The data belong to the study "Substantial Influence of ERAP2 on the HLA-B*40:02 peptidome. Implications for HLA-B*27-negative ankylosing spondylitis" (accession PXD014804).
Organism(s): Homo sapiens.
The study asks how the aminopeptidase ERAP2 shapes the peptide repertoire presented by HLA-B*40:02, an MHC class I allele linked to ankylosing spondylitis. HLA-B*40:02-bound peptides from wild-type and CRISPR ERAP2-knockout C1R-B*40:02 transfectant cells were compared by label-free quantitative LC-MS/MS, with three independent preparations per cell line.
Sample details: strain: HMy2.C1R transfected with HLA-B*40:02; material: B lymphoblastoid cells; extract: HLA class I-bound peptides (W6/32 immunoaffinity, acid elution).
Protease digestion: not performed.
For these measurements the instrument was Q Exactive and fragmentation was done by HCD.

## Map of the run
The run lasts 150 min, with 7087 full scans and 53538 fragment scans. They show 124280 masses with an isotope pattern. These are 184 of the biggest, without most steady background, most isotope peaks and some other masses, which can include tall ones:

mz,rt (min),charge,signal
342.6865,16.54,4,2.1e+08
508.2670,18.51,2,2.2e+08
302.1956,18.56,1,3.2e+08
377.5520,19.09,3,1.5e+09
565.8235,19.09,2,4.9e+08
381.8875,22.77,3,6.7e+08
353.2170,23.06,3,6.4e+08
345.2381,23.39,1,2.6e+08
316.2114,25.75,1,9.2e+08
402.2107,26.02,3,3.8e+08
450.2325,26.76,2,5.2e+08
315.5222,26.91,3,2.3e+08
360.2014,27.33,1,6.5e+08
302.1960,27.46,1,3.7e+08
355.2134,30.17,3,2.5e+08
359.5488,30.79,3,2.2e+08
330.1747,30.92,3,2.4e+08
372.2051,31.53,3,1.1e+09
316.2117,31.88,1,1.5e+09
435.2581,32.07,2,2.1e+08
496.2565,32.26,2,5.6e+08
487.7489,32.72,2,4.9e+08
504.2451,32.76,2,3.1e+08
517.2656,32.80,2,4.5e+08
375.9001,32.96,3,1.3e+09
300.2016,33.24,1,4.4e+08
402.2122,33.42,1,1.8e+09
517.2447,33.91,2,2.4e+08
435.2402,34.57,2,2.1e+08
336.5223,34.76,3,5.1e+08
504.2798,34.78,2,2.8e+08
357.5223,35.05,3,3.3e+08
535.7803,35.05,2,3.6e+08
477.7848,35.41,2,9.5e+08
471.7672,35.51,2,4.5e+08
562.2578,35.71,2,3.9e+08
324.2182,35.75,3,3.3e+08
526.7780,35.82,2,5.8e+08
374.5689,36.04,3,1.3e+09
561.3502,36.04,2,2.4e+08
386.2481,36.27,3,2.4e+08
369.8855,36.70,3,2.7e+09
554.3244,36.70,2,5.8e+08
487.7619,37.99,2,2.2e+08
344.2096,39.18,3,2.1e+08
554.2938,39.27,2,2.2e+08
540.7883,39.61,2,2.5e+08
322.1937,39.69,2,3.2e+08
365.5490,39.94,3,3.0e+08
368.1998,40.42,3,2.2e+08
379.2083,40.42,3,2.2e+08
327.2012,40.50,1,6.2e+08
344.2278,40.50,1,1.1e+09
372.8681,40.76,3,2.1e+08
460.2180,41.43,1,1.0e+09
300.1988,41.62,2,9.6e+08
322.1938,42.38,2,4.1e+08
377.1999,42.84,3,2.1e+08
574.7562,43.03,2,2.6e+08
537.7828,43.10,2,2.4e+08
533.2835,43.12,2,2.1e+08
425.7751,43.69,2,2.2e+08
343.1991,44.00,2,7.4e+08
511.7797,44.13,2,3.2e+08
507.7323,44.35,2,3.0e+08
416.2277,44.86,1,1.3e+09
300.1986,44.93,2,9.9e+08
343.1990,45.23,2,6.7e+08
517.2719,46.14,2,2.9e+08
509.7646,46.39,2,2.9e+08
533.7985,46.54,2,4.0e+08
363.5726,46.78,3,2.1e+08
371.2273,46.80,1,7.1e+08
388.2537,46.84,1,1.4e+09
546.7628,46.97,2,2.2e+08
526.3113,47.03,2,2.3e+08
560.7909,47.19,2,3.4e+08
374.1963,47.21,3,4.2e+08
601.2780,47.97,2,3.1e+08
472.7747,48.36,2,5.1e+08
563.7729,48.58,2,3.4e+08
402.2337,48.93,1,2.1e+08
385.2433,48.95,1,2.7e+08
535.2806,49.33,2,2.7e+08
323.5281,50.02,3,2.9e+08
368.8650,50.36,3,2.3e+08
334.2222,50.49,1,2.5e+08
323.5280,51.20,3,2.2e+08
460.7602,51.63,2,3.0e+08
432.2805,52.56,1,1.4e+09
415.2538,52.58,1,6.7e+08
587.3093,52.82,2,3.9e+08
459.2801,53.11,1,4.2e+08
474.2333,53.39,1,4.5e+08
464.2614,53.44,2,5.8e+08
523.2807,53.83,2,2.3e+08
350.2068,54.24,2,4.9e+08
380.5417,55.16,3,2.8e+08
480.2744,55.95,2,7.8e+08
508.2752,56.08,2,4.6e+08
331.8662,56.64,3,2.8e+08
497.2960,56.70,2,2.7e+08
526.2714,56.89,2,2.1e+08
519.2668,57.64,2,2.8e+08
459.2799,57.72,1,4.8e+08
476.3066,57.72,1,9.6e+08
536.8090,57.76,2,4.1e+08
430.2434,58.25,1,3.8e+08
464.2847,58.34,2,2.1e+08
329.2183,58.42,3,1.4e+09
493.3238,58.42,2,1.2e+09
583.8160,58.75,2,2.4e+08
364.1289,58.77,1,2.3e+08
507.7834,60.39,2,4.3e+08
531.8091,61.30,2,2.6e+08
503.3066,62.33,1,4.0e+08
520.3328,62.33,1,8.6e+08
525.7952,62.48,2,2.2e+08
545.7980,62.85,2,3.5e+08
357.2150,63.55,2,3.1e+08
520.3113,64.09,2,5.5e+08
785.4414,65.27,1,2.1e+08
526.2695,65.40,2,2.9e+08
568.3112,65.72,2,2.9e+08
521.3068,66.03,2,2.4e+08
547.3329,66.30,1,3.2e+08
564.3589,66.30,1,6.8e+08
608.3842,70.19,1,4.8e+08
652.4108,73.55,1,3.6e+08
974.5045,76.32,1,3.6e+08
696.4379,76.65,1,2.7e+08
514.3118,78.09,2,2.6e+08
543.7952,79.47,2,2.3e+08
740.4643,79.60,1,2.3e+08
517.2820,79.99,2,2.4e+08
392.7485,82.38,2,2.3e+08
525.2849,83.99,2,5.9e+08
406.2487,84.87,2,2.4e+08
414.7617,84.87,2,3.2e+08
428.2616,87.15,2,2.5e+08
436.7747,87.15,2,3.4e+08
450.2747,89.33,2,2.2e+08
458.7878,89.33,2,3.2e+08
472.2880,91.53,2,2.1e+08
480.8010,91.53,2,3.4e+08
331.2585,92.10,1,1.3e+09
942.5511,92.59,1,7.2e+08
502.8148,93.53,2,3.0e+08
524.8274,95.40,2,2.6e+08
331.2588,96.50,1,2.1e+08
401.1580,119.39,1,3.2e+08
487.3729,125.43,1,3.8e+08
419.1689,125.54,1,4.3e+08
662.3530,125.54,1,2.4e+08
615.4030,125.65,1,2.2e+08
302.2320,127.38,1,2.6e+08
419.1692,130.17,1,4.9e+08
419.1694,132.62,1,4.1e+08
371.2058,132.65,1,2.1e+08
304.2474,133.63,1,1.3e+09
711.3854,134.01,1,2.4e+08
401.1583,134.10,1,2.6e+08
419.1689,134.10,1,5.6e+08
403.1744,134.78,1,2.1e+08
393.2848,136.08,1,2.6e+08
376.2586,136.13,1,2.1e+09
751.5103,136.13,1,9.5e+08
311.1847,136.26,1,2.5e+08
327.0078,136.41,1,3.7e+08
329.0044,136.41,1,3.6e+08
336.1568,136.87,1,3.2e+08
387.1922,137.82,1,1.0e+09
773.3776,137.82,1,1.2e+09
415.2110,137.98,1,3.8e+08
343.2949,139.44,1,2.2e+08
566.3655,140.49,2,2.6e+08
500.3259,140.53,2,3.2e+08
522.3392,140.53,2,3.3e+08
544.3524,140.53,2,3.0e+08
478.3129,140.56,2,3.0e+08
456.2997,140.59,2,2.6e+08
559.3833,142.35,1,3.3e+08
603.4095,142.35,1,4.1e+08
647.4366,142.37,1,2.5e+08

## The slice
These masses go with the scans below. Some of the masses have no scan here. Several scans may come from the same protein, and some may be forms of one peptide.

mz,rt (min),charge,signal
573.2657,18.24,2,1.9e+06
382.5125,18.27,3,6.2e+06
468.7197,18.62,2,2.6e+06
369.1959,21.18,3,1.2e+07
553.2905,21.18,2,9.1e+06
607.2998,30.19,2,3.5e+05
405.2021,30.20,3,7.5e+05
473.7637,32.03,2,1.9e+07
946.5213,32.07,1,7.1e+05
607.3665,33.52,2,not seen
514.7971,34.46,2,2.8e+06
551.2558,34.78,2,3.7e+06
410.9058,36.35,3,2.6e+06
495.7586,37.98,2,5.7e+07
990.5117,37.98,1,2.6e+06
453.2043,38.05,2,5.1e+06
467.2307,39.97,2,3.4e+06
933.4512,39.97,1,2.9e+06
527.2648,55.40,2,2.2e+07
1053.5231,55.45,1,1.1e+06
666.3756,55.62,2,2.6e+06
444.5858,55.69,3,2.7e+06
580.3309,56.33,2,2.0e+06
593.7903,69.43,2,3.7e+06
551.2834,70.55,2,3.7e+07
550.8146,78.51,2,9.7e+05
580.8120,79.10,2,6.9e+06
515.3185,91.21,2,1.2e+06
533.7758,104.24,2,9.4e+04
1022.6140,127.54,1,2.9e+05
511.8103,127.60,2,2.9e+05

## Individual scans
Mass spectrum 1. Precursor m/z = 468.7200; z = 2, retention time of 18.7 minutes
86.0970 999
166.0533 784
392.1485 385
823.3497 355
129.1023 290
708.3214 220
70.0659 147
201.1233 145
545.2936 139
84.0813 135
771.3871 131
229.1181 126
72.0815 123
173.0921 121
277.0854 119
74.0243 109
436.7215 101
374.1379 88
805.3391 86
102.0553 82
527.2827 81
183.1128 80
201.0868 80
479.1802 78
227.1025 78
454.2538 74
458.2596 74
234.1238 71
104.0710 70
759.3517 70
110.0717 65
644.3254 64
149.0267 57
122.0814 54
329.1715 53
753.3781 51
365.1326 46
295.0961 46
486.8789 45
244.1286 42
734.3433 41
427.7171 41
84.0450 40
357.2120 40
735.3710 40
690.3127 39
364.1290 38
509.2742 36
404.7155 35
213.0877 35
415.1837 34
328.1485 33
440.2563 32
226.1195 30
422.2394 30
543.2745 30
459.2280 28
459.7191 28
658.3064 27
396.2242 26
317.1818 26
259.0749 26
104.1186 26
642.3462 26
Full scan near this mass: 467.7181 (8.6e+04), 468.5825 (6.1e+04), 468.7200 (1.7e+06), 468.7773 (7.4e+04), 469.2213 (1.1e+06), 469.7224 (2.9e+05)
What it could be:
#1 LDKTSPEM[Oxidation] - 99%
Assignments: imm(P) at 70.0659, imm(E-H2O) at 84.0450, imm(K-NH3) at 84.0813, imm(L/I) at 86.0970, imm(E) at 102.0553, y1 at 166.0533, a2 at 201.1233, PE internal at 227.1025, b2 at 229.1181, DK internal at 244.1286, y2-H2O at 277.0854, y2 at 295.0961, KTS internal at 317.1818, y3-CH4SO at 328.1485, b3 at 357.2120, y3-H2O at 374.1379, y3 at 392.1485, y4-CH4SO at 415.1837, p-CH4SO++ at 436.7215, b4 at 458.2596, p-H2O++ at 459.7191, y4 at 479.1802, b5-H2O at 527.2827, b5 at 545.2936, b6 at 642.3462, y6-CH4SO at 644.3254, y6-H2O at 690.3127, y6 at 708.3214, b7-H2O at 753.3781, y7-CH4SO at 759.3517, b7 at 771.3871, y7-H2O at 805.3391, y7 at 823.3497

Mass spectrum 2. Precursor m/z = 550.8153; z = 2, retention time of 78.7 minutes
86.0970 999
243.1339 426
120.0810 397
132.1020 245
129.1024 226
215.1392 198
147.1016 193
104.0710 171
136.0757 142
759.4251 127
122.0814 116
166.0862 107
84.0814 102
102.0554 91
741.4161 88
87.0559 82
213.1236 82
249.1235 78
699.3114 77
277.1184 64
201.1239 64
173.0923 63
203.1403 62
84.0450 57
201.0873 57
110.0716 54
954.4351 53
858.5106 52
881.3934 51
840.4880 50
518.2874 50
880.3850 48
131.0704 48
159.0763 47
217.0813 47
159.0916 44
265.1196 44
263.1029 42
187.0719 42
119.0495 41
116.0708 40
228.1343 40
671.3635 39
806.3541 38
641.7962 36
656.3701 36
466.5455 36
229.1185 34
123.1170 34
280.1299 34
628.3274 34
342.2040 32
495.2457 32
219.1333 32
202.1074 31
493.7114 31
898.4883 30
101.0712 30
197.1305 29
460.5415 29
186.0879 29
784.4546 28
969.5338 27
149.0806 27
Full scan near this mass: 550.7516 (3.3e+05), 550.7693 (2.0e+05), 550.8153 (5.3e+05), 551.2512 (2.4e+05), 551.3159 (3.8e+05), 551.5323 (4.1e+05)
What it could be: unassigned

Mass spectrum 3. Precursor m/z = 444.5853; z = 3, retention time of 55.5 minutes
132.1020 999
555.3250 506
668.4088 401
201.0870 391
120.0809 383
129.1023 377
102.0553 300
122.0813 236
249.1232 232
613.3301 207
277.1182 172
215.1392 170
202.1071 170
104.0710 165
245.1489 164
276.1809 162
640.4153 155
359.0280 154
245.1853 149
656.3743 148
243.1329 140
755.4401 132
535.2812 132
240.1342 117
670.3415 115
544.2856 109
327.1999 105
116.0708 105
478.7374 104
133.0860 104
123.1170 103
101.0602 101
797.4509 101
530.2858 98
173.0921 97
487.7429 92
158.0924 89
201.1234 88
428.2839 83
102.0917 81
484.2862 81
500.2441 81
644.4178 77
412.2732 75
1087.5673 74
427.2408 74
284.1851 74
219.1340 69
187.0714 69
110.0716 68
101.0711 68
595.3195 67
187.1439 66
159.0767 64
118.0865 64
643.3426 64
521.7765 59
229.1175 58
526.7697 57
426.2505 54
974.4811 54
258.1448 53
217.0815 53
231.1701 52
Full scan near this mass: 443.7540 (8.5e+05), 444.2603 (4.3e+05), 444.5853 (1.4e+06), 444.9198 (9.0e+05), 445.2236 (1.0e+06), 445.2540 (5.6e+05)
What it could be:
#1 KEKTEQETLLL - 90%
Assignments: imm(Q) at 101.0711, imm(E) at 102.0553, y1 at 132.1020, b2-H2O at 240.1342, y2 at 245.1853, b2 at 258.1448, b8-H2O++ at 478.7374, b8++ at 487.7429, b9-H2O++ at 535.2812, b9++ at 544.2856, b8 at 974.4811, b9 at 1087.5673

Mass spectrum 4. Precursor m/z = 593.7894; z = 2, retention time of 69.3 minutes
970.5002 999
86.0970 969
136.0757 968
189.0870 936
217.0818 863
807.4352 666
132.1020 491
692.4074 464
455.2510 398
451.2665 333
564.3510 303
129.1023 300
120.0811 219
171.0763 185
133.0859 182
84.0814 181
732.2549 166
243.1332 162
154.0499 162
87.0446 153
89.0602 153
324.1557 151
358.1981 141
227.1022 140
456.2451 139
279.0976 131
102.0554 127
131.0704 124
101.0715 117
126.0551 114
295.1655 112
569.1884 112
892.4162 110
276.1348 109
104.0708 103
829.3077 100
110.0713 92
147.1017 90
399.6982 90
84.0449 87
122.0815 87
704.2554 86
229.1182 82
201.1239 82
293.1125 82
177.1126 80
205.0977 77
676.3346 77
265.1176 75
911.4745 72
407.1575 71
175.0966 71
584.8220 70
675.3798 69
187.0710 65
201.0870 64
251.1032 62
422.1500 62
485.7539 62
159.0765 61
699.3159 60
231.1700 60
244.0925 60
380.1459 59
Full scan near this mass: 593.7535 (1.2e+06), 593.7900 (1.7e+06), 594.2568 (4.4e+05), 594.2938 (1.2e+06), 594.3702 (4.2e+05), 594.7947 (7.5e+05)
What it could be:
#1 SEYDQIRYI - 99%
Assignments: imm(E-H2O) at 84.0449, imm(L/I) at 86.0970, imm(Q) at 101.0715, imm(E) at 102.0554, y1 at 132.1020, imm(Y) at 136.0757, a2 at 189.0870, b2 at 217.0818, DQ internal at 244.0925, YD-CO internal at 251.1032, EY-CO internal at 265.1176, YD internal at 279.0976, EY internal at 293.1125, y2 at 295.1655, b3 at 380.1459, YDQ internal at 407.1575, y3 at 451.2665, y7++ at 485.7539, y4 at 564.3510, y5-NH3 at 675.3798, y5 at 692.4074, y6 at 807.4352, b7 at 892.4162, y7 at 970.5002

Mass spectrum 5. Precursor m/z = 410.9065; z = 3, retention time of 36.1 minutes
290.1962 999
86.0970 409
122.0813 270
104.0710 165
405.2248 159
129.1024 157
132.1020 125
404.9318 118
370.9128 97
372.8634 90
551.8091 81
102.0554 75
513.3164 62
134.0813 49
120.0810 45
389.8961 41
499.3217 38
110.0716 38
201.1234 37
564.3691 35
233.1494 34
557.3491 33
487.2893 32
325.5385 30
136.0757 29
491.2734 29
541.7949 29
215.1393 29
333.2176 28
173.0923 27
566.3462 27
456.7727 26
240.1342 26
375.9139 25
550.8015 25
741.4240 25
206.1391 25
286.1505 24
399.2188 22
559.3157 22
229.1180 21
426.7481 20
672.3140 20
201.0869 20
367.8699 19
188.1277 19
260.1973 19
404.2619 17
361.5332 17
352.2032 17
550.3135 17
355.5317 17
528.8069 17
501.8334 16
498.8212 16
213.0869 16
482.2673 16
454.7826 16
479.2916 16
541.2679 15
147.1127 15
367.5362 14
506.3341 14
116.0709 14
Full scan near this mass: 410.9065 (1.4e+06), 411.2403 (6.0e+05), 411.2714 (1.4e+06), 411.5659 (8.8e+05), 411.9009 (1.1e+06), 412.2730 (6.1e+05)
What it could be:
#1 KEVRDLKETL - 99%
Assignments: imm(L/I) at 86.0970, imm(E) at 102.0554, y1 at 132.1020, y2-H2O at 215.1393, y2 at 233.1494, b2-H2O at 240.1342, p-NH3+++ at 405.2248, b7-NH3++ at 426.7481, y8++ at 487.2893, b8-NH3++ at 491.2734, b4 at 513.3164, b9-NH3++ at 541.7949, b9++ at 550.3135, y9++ at 551.8091, b6 at 741.4240

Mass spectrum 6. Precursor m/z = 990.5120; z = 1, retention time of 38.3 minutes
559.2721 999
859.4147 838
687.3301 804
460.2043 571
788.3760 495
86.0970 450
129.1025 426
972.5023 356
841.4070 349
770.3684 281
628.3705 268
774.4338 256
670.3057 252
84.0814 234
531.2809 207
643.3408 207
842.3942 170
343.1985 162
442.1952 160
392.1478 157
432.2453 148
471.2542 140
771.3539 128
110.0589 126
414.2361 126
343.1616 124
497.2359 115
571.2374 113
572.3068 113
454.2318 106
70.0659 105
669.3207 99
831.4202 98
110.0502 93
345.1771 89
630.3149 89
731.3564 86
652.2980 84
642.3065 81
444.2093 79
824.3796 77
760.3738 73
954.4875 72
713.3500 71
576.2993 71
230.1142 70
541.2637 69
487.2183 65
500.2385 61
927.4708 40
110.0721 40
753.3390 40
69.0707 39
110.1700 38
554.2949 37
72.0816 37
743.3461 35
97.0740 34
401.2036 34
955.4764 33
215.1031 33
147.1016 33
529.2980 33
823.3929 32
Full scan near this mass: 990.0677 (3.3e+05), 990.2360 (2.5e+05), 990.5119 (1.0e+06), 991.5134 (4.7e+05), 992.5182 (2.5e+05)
What it could be:
#1 SEKDVQTAL - 99%
Assignments: imm(V) at 72.0816, imm(K-NH3) at 84.0814, imm(L/I) at 86.0970, DV internal at 215.1031, QT internal at 230.1142, DVQ internal at 343.1616, KDV internal at 343.1985, b3 at 345.1771, y4-H2O at 414.2361, y4 at 432.2453, b4-H2O at 442.1952, DVQT internal at 444.2093, b4 at 460.2043, KDVQ internal at 471.2542, a5 at 531.2809, b5-H2O at 541.2637, b5 at 559.2721, b6-H2O at 669.3207, b6-NH3 at 670.3057, b6 at 687.3301, b7-H2O at 770.3684, b7-NH3 at 771.3539, y7 at 774.4338, b7 at 788.3760, a8 at 831.4202, b8-H2O at 841.4070, b8-NH3 at 842.3942, b8 at 859.4147, p-H2O at 972.5023

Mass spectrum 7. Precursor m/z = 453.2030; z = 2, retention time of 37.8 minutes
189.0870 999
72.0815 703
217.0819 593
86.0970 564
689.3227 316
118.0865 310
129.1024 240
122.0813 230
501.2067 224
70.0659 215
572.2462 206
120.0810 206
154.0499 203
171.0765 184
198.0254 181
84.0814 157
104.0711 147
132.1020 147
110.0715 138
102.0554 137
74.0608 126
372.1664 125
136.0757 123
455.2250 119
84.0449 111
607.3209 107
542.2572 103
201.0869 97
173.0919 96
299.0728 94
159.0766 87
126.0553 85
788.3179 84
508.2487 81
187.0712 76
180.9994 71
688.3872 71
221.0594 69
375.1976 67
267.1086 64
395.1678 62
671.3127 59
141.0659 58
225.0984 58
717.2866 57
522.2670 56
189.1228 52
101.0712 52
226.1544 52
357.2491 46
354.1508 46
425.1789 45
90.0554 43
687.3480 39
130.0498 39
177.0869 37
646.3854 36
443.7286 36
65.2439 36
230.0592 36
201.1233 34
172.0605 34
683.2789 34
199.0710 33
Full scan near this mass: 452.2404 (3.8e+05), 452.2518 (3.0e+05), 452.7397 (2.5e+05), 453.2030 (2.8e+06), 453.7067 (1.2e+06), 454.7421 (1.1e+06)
What it could be:
#1 SEFSHEAV - 99%
Assignments: imm(V) at 72.0815, imm(E-H2O) at 84.0449, imm(E) at 102.0554, imm(H) at 110.0715, y1 at 118.0865, imm(F) at 120.0810, EA-CO internal at 173.0919, a2 at 189.0870, y2 at 189.1228, b2-H2O at 199.0710, EA internal at 201.0869, b2 at 217.0819, SH internal at 225.0984, HE internal at 267.1086, FSH internal at 372.1664, SHEA internal at 425.1789, y4 at 455.2250, EFSH internal at 501.2067, y5 at 542.2572, y6-H2O at 671.3127, y6 at 689.3227, b6 at 717.2866, b7 at 788.3179

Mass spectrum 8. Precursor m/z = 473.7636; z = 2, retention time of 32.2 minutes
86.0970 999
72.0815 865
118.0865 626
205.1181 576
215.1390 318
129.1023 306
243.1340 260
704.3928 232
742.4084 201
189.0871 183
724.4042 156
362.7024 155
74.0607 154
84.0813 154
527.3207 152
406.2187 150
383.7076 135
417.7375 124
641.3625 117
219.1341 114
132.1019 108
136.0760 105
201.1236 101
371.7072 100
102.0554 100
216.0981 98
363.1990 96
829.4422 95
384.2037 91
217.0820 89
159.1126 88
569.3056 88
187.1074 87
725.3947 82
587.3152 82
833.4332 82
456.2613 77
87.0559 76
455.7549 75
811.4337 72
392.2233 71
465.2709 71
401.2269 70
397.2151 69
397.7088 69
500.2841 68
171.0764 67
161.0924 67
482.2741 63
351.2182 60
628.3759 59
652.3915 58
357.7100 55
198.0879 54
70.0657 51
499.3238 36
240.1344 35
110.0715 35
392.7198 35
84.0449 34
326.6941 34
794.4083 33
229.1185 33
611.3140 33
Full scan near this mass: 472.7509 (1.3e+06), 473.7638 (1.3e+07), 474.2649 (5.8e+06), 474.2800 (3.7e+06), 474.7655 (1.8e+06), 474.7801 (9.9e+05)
What it could be:
#1 LEKGVNTSV - 95%
Assignments: imm(V) at 72.0815, imm(T) at 74.0607, imm(E-H2O) at 84.0449, imm(K-NH3) at 84.0813, imm(L/I) at 86.0970, imm(N) at 87.0559, imm(E) at 102.0554, y1 at 118.0865, TS-CO internal at 161.0924, TS-H2O internal at 171.0764, y2-H2O at 187.1074, TS internal at 189.0871, NT-H2O internal at 198.0879, y2 at 205.1181, a2 at 215.1390, NT internal at 216.0981, b2 at 243.1340, b7-H2O++ at 362.7024, b7-NH3++ at 363.1990, b7++ at 371.7072, b8-H2O++ at 406.2187, a5 at 499.3238, b5 at 527.3207, b6 at 641.3625, y7 at 704.3928, b7-H2O at 724.4042, b7 at 742.4084, b8-H2O at 811.4337, b8 at 829.4422, y8 at 833.4332

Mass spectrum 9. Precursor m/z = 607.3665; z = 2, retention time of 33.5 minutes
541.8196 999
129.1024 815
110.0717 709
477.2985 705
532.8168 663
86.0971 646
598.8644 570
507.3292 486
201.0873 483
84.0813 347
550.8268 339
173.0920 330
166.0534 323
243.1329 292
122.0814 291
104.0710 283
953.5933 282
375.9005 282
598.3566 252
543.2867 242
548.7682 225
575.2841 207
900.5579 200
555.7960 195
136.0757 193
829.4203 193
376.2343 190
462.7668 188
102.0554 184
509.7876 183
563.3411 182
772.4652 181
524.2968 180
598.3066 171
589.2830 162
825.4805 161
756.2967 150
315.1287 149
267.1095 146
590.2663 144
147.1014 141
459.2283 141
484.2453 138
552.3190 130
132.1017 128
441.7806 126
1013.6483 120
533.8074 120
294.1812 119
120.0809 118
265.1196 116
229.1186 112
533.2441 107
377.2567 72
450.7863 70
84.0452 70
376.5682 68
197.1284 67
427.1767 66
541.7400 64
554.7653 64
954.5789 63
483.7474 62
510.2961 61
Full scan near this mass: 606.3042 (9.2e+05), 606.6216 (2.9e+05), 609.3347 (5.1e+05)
What it could be:
#1 AEIKRINKEL - 99%
Assignments: imm(E-H2O) at 84.0452, imm(K-NH3) at 84.0813, imm(L/I) at 86.0971, imm(E) at 102.0554, y1 at 132.1017, a2 at 173.0920, b2 at 201.0873, y2-H2O at 243.1329, y7-H2O++ at 441.7806, y7++ at 450.7863, b8++ at 477.2985, y8++ at 507.3292, b9-H2O++ at 532.8168, b9++ at 541.8196, y9-NH3++ at 563.3411, b5 at 598.3566, p-NH3++ at 598.8644, y6 at 772.4652, b7 at 825.4805, y7 at 900.5579, b8 at 953.5933, y8 at 1013.6483

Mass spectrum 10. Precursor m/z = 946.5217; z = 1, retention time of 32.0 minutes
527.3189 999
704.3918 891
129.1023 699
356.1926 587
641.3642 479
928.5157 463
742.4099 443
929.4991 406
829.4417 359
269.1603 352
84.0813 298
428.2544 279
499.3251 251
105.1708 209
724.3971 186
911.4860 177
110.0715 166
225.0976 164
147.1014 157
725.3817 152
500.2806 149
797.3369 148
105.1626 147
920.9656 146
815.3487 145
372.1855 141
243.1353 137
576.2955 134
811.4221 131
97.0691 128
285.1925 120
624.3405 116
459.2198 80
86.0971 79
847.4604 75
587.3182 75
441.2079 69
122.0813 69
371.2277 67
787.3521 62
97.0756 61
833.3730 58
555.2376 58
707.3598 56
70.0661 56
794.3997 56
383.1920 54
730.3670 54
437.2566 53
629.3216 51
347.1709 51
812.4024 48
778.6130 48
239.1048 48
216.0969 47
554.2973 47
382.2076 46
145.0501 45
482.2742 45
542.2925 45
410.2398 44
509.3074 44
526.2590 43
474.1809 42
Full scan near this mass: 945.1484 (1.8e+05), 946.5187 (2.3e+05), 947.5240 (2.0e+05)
Same neutral mass as scan 8, in a different charge state and at about the same time. Recurring here: scan 8's b2, b5, b6, b7, b8 and y7.
What it could be:
#1 LEKGVNTSV - 99%
Assignments: imm(K-NH3) at 84.0813, imm(L/I) at 86.0971, NT internal at 216.0969, b2 at 243.1353, KGV internal at 285.1925, b3 at 371.2277, GVNT internal at 372.1855, b4-H2O at 410.2398, b4 at 428.2544, a5 at 499.3251, b5-H2O at 509.3074, b5 at 527.3189, y6 at 576.2955, b6-NH3 at 624.3405, b6 at 641.3642, y7 at 704.3918, b7-H2O at 724.3971, b7-NH3 at 725.3817, b7 at 742.4099, b8-H2O at 811.4221, b8-NH3 at 812.4024, b8 at 829.4417, p-H2O at 928.5157, p-NH3 at 929.4991

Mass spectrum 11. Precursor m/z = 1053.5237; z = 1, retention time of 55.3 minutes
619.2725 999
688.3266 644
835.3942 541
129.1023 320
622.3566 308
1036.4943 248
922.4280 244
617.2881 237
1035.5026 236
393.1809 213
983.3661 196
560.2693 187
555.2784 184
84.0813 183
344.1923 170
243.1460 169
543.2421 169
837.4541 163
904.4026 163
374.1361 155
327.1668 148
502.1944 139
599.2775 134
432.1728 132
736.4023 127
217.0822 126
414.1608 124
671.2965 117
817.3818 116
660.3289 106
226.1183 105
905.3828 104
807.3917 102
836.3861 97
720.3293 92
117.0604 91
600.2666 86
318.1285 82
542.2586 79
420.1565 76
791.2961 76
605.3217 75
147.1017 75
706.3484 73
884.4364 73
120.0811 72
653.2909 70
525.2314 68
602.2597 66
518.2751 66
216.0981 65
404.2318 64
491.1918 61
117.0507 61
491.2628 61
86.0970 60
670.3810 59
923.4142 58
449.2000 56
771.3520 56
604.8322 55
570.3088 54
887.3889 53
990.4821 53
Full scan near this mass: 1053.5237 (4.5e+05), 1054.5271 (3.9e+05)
What it could be:
#1 SETNKGAFSL - 99%
Assignments: imm(K-NH3) at 84.0813, imm(L/I) at 86.0970, imm(F) at 120.0811, TN internal at 216.0981, b2 at 217.0822, NK internal at 243.1460, b3 at 318.1285, TNK internal at 344.1923, KGAF internal at 404.2318, b4 at 432.1728, b5-H2O at 542.2586, b5-NH3 at 543.2421, b5 at 560.2693, b6-H2O at 599.2775, b6-NH3 at 600.2666, b6 at 617.2881, y6 at 622.3566, a7 at 660.3289, b7-NH3 at 671.2965, b7 at 688.3266, y7 at 736.4023, b8-H2O at 817.3818, b8 at 835.3942, y8 at 837.4541, b9 at 922.4280, p-H2O at 1035.5026, p-NH3 at 1036.4943

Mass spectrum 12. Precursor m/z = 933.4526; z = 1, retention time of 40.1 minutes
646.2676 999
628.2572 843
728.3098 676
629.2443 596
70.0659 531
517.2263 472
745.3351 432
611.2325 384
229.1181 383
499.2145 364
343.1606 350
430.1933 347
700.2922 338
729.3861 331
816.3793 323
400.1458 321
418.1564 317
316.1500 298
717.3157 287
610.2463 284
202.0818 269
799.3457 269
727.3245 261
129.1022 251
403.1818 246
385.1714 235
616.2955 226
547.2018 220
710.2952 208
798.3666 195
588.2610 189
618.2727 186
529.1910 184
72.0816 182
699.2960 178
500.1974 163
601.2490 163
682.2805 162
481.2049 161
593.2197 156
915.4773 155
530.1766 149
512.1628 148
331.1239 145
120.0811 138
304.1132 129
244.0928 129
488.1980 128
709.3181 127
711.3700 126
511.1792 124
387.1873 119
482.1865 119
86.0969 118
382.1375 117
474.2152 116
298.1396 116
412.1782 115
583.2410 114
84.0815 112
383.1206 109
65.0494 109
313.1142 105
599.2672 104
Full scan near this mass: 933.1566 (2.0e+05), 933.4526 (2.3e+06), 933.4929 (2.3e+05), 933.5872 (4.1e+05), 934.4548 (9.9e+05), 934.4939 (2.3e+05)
What it could be:
#1 VENSSEVAV - 99%
Assignments: imm(V) at 72.0816, NS internal at 202.0818, b2 at 229.1181, EN internal at 244.0928, SEV-H2O internal at 298.1396, SSE internal at 304.1132, ENS-H2O internal at 313.1142, SEV internal at 316.1500, ENS internal at 331.1239, b3 at 343.1606, SEVA internal at 387.1873, SSEV internal at 403.1818, b4-H2O at 412.1782, ENSS internal at 418.1564, b4 at 430.1933, b5-H2O at 499.2145, b5-NH3 at 500.1974, b5 at 517.2263, a6 at 618.2727, b6-H2O at 628.2572, b6-NH3 at 629.2443, b6 at 646.2676, b7-H2O at 727.3245, b7-NH3 at 728.3098, b7 at 745.3351, b8-H2O at 798.3666, b8-NH3 at 799.3457, b8 at 816.3793

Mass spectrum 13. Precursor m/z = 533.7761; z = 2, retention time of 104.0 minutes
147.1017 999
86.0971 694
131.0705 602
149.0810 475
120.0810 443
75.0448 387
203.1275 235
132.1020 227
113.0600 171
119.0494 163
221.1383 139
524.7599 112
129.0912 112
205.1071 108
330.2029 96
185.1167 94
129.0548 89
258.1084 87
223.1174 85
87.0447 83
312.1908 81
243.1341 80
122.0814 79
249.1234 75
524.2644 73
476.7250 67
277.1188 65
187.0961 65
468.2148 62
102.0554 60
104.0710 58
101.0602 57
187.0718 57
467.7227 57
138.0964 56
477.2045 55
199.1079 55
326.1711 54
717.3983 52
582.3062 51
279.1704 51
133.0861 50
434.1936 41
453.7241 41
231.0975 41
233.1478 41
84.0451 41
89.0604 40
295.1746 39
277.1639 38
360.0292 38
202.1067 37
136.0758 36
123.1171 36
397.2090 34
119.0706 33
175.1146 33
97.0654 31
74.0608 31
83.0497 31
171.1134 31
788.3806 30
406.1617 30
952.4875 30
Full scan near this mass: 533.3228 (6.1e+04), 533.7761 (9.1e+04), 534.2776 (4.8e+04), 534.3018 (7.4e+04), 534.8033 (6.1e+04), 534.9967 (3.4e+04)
What it could be:
#1 FEEAFLPTL - 99%
Assignments: imm(T) at 74.0608, imm(E-H2O) at 84.0451, imm(L/I) at 86.0971, imm(E) at 102.0554, imm(F) at 120.0810, y1 at 132.1020, y2 at 233.1478, a2 at 249.1234, b2 at 277.1188, y3-H2O at 312.1908, y3 at 330.2029, b3 at 406.1617

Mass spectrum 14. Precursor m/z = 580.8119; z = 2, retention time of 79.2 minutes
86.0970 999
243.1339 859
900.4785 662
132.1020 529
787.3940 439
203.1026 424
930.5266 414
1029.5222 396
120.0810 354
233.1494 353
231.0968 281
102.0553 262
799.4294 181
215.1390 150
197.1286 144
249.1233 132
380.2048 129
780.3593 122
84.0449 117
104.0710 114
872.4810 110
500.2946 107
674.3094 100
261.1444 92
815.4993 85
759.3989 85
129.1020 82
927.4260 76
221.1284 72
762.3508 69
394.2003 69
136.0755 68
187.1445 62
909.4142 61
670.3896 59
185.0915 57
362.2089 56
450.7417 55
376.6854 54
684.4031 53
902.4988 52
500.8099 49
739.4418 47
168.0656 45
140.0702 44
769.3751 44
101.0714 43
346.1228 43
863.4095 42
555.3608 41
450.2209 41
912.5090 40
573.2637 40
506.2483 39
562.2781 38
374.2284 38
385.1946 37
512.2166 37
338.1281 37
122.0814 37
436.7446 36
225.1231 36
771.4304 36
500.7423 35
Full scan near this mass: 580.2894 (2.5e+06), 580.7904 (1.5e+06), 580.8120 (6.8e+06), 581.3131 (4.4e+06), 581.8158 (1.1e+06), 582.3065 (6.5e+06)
What it could be:
#1 TEDARTILEL - 99%
Assignments: imm(E-H2O) at 84.0449, imm(L/I) at 86.0970, imm(E) at 102.0553, y1 at 132.1020, TI-CO internal at 187.1445, TI-H2O internal at 197.1286, a2 at 203.1026, TI internal at 215.1390, b2 at 231.0968, y2-H2O at 243.1339, y2 at 261.1444, b3 at 346.1228, y3 at 374.2284, b7-H2O++ at 385.1946, b7++ at 394.2003, b8++ at 450.7417, b5 at 573.2637, b6 at 674.3094, a7 at 759.3989, b7 at 787.3940, y7 at 815.4993, a8 at 872.4810, b8 at 900.4785, y8-H2O at 912.5090, y8 at 930.5266, b9 at 1029.5222

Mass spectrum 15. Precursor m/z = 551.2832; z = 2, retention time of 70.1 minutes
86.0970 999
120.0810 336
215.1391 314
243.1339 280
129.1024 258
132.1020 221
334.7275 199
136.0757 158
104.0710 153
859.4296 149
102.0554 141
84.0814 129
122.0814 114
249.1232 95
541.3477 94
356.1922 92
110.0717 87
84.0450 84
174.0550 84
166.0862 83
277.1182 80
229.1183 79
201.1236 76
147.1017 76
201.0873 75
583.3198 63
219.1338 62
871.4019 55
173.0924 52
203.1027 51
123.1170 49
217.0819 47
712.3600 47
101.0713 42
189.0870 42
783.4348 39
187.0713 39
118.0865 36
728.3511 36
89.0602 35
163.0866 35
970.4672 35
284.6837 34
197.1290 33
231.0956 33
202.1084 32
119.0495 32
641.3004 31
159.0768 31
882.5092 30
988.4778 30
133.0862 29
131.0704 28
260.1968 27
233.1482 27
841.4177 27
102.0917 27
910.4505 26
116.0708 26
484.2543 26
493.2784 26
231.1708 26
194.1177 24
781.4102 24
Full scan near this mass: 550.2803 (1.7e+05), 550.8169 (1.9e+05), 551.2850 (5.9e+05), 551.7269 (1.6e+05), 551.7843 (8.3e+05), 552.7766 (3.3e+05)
What it could be:
#1 LEFEVQHSI - 99%
Assignments: imm(E-H2O) at 84.0450, imm(L/I) at 86.0970, imm(Q) at 101.0713, imm(E) at 102.0554, imm(H) at 110.0717, imm(F) at 120.0810, y1 at 132.1020, y2-H2O at 201.1236, a2 at 215.1391, y2 at 219.1338, EV internal at 229.1183, b2 at 243.1339, EF-CO internal at 249.1232, EF internal at 277.1182, y3 at 356.1922, y4 at 484.2543, y5 at 583.3198, y6 at 712.3600, y7-H2O at 841.4177, y7 at 859.4296, b8 at 970.4672, y8 at 988.4778

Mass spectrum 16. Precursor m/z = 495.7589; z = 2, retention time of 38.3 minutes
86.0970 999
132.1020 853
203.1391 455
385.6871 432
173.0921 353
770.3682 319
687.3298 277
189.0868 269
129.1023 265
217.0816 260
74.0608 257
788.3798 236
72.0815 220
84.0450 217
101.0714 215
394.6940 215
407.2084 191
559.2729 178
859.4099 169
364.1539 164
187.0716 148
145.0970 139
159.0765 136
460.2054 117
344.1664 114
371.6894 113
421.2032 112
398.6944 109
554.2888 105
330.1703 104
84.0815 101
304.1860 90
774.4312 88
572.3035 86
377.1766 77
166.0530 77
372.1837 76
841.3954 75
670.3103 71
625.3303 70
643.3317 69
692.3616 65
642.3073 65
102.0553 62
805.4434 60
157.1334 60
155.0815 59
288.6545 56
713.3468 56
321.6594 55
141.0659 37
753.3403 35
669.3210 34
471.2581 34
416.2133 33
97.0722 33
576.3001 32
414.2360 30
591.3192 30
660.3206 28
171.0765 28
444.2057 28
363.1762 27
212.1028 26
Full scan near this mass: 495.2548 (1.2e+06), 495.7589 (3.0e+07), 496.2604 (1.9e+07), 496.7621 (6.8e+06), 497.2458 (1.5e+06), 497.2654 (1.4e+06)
The same neutral mass as scan 6, in a different charge state and at about the same time. Recurring here: that scan's b4, b5, b6, b7, b8 and y7.
What it could be:
#1 SEKDVQTAL - 99%
Assignments: imm(V) at 72.0815, imm(T) at 74.0608, imm(E-H2O) at 84.0450, imm(K-NH3) at 84.0815, imm(L/I) at 86.0970, imm(Q) at 101.0714, imm(E) at 102.0553, y1 at 132.1020, TA-CO internal at 145.0970, TA-H2O internal at 155.0815, TA internal at 173.0921, a2 at 189.0868, y2 at 203.1391, b2 at 217.0816, y3 at 304.1860, b6++ at 344.1664, b7-H2O++ at 385.6871, b7++ at 394.6940, y4-H2O at 414.2360, b8-H2O++ at 421.2032, DVQT internal at 444.2057, b4 at 460.2054, KDVQ internal at 471.2581, b5 at 559.2729, b6-H2O at 669.3210, b6-NH3 at 670.3103, b6 at 687.3298, b7-H2O at 770.3682, y7 at 774.4312, b7 at 788.3798, b8-H2O at 841.3954, b8 at 859.4099

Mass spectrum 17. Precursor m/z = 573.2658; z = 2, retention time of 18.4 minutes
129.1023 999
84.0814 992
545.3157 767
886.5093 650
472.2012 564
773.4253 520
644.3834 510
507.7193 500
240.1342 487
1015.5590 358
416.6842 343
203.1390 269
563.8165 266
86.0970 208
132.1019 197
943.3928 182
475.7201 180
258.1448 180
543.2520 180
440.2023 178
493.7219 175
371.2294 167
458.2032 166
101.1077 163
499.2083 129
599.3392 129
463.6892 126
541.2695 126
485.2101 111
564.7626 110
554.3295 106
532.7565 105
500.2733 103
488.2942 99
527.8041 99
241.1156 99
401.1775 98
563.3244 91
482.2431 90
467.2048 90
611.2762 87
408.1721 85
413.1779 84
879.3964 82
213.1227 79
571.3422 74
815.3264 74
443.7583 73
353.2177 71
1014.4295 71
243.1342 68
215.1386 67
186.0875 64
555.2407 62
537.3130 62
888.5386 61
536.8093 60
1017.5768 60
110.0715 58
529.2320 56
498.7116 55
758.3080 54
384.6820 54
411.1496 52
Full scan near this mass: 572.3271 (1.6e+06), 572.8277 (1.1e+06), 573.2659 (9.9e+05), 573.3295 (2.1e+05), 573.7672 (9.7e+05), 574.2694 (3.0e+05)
What it could be:
#1 KESHEM[Oxidation]GQAL - 99%
Assignments: imm(K-NH3) at 84.0814, imm(L/I) at 86.0970, a1 at 101.1077, imm(H) at 110.0715, y1 at 132.1019, y2 at 203.1390, b2-H2O at 240.1342, b2-NH3 at 241.1156, b2 at 258.1448, y7++ at 401.1775, b7++ at 408.1721, b8-NH3++ at 463.6892, b8++ at 472.2012, b9-H2O++ at 498.7116, b9-NH3++ at 499.2083, b9++ at 507.7193, p-CH4SO++ at 541.2695, b5 at 611.2762, b6 at 758.3080, b8-CH4SO at 879.3964, b8 at 943.3928, b9 at 1014.4295
Likely co-fragmented peptide: KEIEVGGGRKA (2+, m/z 572.33): b3 at 371.2294, y5 at 488.2942, b4 at 500.2733, y6 at 545.3157, b5 at 599.3392, y7 at 644.3834, y8 at 773.4253, y9 at 886.5093, y10 at 1015.5590

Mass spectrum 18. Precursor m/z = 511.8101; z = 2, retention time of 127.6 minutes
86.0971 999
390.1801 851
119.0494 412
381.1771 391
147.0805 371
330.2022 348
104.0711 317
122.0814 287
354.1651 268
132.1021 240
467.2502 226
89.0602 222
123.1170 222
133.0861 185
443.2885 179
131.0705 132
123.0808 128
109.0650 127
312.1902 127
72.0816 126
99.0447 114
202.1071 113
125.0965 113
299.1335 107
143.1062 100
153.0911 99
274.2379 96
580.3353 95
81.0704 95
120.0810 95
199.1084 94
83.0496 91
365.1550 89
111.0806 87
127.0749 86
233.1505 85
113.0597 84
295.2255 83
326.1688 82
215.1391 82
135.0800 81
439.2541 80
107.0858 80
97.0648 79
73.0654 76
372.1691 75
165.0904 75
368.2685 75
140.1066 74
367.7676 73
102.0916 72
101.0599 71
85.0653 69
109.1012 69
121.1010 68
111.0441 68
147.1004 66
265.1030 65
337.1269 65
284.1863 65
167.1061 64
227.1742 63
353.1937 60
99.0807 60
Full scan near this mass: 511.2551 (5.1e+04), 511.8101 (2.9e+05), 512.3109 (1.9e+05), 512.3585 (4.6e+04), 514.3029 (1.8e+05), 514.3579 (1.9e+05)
What it could be:
#1 [Gln->pyro-Glu]-QEILILPTI - 99%
Assignments: imm(L/I) at 86.0971, y1 at 132.1021, y2-H2O at 215.1391, y2 at 233.1505, y3-H2O at 312.1902, a3 at 326.1688, y3 at 330.2022, b3 at 354.1651, a4 at 439.2541, y4 at 443.2885, b4 at 467.2502, b5 at 580.3353

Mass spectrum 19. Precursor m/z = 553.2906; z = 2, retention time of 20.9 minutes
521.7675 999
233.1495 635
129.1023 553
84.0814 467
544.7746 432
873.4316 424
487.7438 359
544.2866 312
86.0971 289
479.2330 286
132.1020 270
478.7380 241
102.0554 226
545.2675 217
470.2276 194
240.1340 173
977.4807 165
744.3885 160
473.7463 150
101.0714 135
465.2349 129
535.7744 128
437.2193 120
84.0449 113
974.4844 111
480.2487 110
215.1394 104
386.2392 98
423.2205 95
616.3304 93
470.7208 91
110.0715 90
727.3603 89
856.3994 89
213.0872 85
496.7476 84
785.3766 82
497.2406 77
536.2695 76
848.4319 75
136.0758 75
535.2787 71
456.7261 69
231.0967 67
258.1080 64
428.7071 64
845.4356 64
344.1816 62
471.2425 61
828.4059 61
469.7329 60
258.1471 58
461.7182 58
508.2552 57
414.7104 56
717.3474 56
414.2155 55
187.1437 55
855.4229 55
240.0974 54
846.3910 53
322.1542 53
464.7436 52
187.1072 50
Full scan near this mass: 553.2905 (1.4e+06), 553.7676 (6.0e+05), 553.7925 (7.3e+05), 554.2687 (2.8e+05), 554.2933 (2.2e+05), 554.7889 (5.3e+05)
Relative to scan 3, this peptide measures about 226.17 Da lighter. Shared peaks include scan 3's b2, b8, b8++ and y1.
What it could be:
#1 KEKTEQETL - 99%
Assignments: imm(E-H2O) at 84.0449, imm(K-NH3) at 84.0814, imm(L/I) at 86.0971, imm(Q) at 101.0714, imm(E) at 102.0554, y1 at 132.1020, TE-H2O internal at 213.0872, y2-H2O at 215.1394, TE internal at 231.0967, y2 at 233.1495, EQ-H2O internal at 240.0974, b2-H2O at 240.1340, EQ internal at 258.1080, b2 at 258.1471, y3-H2O at 344.1816, b3 at 386.2392, b7-NH3++ at 428.7071, b7++ at 437.2193, b8-H2O++ at 478.7380, b8-NH3++ at 479.2330, b8++ at 487.7438, p-H2O++ at 544.2866, p-NH3++ at 544.7746, b5 at 616.3304, b6-NH3 at 727.3603, b6 at 744.3885, a7 at 845.4356, y7 at 848.4319, b7-H2O at 855.4229, b7-NH3 at 856.3994, b7 at 873.4316, b8 at 974.4844, y8 at 977.4807

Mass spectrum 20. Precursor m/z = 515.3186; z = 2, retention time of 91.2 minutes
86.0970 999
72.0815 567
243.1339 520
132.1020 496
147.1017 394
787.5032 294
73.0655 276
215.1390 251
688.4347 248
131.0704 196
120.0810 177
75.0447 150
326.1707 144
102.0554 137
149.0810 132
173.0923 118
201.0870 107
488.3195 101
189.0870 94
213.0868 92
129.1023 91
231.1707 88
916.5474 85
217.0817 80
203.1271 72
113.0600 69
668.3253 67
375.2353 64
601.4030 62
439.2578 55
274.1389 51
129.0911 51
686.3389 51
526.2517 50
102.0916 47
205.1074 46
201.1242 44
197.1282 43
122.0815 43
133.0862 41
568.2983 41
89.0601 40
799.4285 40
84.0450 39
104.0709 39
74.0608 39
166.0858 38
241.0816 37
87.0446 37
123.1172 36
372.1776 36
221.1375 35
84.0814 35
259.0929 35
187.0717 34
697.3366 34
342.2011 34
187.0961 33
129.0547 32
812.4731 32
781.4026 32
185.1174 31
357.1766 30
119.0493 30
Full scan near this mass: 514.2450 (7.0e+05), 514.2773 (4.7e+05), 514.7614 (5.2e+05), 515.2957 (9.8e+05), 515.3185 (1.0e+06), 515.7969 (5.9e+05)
What it could be:
#1 IEVSILSRL - 99%
Assignments: imm(V) at 72.0815, imm(E-H2O) at 84.0450, imm(L/I) at 86.0970, imm(E) at 102.0554, y1 at 132.1020, SI internal at 201.1242, a2 at 215.1390, b2 at 243.1339, b3 at 342.2011, y3 at 375.2353, y4 at 488.3195, y5 at 601.4030, y6 at 688.4347, y7 at 787.5032, y8 at 916.5474

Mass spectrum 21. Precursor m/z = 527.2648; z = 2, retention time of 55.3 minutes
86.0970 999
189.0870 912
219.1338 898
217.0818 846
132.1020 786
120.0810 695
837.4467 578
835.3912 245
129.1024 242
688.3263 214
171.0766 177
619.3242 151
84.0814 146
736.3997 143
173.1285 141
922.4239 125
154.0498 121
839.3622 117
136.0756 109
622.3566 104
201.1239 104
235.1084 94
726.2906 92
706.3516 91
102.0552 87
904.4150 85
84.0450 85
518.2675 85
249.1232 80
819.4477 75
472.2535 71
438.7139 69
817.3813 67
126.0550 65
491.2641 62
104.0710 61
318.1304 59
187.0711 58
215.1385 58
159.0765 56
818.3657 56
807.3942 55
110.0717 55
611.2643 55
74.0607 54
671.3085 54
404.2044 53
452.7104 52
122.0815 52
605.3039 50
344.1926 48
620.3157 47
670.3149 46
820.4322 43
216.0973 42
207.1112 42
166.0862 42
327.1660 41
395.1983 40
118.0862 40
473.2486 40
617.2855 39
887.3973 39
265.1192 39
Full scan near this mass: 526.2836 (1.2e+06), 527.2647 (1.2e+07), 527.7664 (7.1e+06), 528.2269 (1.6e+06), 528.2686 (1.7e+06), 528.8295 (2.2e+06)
The same neutral mass as scan 11, in a different charge state and at about the same time. Shared peaks include scan 11's b3, b6, b7, b8, b9, y6, y7 and y8.
What it could be:
#1 SETNKGAFSL - 99%
Assignments: imm(T) at 74.0607, imm(E-H2O) at 84.0450, imm(K-NH3) at 84.0814, imm(L/I) at 86.0970, imm(E) at 102.0552, imm(F) at 120.0810, y1 at 132.1020, a2 at 189.0870, y2-H2O at 201.1239, FS-CO internal at 207.1112, TN internal at 216.0973, b2 at 217.0818, y2 at 219.1338, FS internal at 235.1084, b3 at 318.1304, TNK internal at 344.1926, b9-H2O++ at 452.7104, b6 at 617.2855, y6 at 622.3566, b7-H2O at 670.3149, b7 at 688.3263, y7 at 736.3997, a8 at 807.3942, b8-H2O at 817.3813, b8-NH3 at 818.3657, b8 at 835.3912, y8 at 837.4467, b9-H2O at 904.4150, b9 at 922.4239

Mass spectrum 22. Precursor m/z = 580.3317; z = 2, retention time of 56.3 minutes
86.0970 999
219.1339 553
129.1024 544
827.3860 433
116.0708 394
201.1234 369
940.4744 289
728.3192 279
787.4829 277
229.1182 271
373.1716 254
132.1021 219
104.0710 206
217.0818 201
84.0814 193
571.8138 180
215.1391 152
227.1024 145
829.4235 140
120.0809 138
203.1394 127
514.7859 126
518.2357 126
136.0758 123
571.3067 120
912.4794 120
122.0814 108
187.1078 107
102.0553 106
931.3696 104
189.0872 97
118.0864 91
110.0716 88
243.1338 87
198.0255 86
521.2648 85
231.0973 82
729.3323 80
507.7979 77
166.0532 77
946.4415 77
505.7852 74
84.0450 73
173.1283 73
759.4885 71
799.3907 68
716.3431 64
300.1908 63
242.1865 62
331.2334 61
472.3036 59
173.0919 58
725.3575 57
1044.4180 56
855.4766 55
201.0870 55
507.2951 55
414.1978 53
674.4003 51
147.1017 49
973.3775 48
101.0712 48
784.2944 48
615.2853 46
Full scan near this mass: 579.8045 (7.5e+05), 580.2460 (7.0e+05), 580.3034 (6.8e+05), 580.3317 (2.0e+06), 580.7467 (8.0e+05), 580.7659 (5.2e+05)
What it could be:
#1 SELKEEIKAL - 99%
Assignments: imm(E-H2O) at 84.0450, imm(K-NH3) at 84.0814, imm(L/I) at 86.0970, imm(E) at 102.0553, y1 at 132.1021, a2 at 189.0872, y2 at 203.1394, b2 at 217.0818, y3 at 331.2334, b9-H2O++ at 505.7852, b9++ at 514.7859, p-NH3++ at 571.8138, b6 at 716.3431, b7 at 829.4235

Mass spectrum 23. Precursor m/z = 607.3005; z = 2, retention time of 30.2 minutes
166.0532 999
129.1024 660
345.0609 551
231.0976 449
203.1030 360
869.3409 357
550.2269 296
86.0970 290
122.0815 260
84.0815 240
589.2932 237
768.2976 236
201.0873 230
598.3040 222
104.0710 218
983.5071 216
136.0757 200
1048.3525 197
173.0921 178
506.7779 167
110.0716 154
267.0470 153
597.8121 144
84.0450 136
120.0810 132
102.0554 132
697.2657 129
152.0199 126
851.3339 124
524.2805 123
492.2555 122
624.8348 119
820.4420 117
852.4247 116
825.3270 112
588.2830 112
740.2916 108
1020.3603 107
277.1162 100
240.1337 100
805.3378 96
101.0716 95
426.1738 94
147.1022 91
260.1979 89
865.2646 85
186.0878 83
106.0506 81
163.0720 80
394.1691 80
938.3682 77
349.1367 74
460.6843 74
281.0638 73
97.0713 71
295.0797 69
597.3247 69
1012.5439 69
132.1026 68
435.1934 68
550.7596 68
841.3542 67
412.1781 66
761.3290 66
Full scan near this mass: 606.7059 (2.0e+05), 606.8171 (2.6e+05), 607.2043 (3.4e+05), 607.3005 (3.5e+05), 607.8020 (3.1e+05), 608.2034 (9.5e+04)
What it could be:
#1 TEYSKSEEKL - 90%
Assignments: imm(E-H2O) at 84.0450, imm(K-NH3) at 84.0815, imm(L/I) at 86.0970, imm(E) at 102.0554, y1 at 132.1026, imm(Y) at 136.0757, a2 at 203.1030, b2 at 231.0976, y2 at 260.1979, y8++ at 492.2555, y5-NH3 at 588.2830, p-H2O++ at 598.3040, y7 at 820.4420, y8 at 983.5071

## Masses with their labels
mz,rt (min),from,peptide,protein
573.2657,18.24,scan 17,KESHEM[Oxidation]GQAL,SPAG5
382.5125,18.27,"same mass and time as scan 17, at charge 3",KESHEM[Oxidation]GQAL,SPAG5
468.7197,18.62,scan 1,LDKTSPEM[Oxidation],RIF1
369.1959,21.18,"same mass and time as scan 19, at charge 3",KEKTEQETL,SPAG5
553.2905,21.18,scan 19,KEKTEQETL,SPAG5
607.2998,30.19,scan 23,TEYSKSEEKL,RIF1
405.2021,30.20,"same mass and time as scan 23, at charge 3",TEYSKSEEKL,RIF1
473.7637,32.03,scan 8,LEKGVNTSV,SPAG5
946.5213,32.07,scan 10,LEKGVNTSV,SPAG5
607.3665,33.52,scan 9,AEIKRINKEL,AP2A1 (or a close relative)
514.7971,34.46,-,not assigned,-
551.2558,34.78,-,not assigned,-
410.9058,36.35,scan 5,KEVRDLKETL,SPAG5
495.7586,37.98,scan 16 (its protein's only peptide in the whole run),SEKDVQTAL,HSD17B10 (rests on one peptide)
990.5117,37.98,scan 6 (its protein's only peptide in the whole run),SEKDVQTAL,HSD17B10 (rests on one peptide)
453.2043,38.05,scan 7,SEFSHEAV,AP2A1 (or a close relative)
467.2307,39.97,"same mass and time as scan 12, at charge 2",VENSSEVAV,NCAPG
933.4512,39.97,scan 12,VENSSEVAV,NCAPG
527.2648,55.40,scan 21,SETNKGAFSL,BLK
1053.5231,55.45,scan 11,SETNKGAFSL,BLK
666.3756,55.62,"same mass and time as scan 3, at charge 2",KEKTEQETLLL,SPAG5
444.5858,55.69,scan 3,KEKTEQETLLL,SPAG5
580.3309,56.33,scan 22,SELKEEIKAL,NCAPG
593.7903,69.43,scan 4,SEYDQIRYI,HIPK1 (or a close relative)
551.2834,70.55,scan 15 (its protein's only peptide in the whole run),LEFEVQHSI,USP37 (rests on one peptide)
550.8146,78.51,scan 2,not assigned,-
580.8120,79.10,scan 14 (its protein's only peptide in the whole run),TEDARTILEL,REXO5 (rests on one peptide)
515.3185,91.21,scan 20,IEVSILSRL,HIPK1
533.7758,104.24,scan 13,FEEAFLPTL,NCAPG
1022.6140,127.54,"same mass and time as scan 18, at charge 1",[Gln->pyro-Glu]-QEILILPTI,NCAPG
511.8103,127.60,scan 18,[Gln->pyro-Glu]-QEILILPTI,NCAPG

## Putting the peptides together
- Scans 1 and 23: 2 peptides of Telomere-associated protein RIF1 (RIF1, Q5UIP0). These scans cover residues 1158-1165 and 2089-2098 of its 2472 residues.
- Scans 3, 5, 8, 10, 17 and 19: 5 peptides of Sperm-associated antigen 5 (SPAG5, Q96R06). These scans cover residues 346-354, 488-497, 794-803 and 893-903 of its 1193 residues.
- Scans 4 and 20: 2 peptides of Homeodomain-interacting protein kinase 1 (HIPK1, Q86Z02). These scans cover residues 233-241 and 396-404 of its 1210 residues. 1 of the peptides could also come from a close relative.
- Scans 7 and 9: 2 peptides of AP-2 complex subunit alpha-1 (AP2A1, O95782). These scans cover residues 28-37 and 359-366 of its 977 residues. Each could also come from a close relative.
- Scans 12, 13, 18 and 22: 4 peptides of Condensin complex subunit 3 (NCAPG, Q9BPX3). These scans cover residues 290-298, 428-436, 519-528 and 770-778 of its 1015 residues.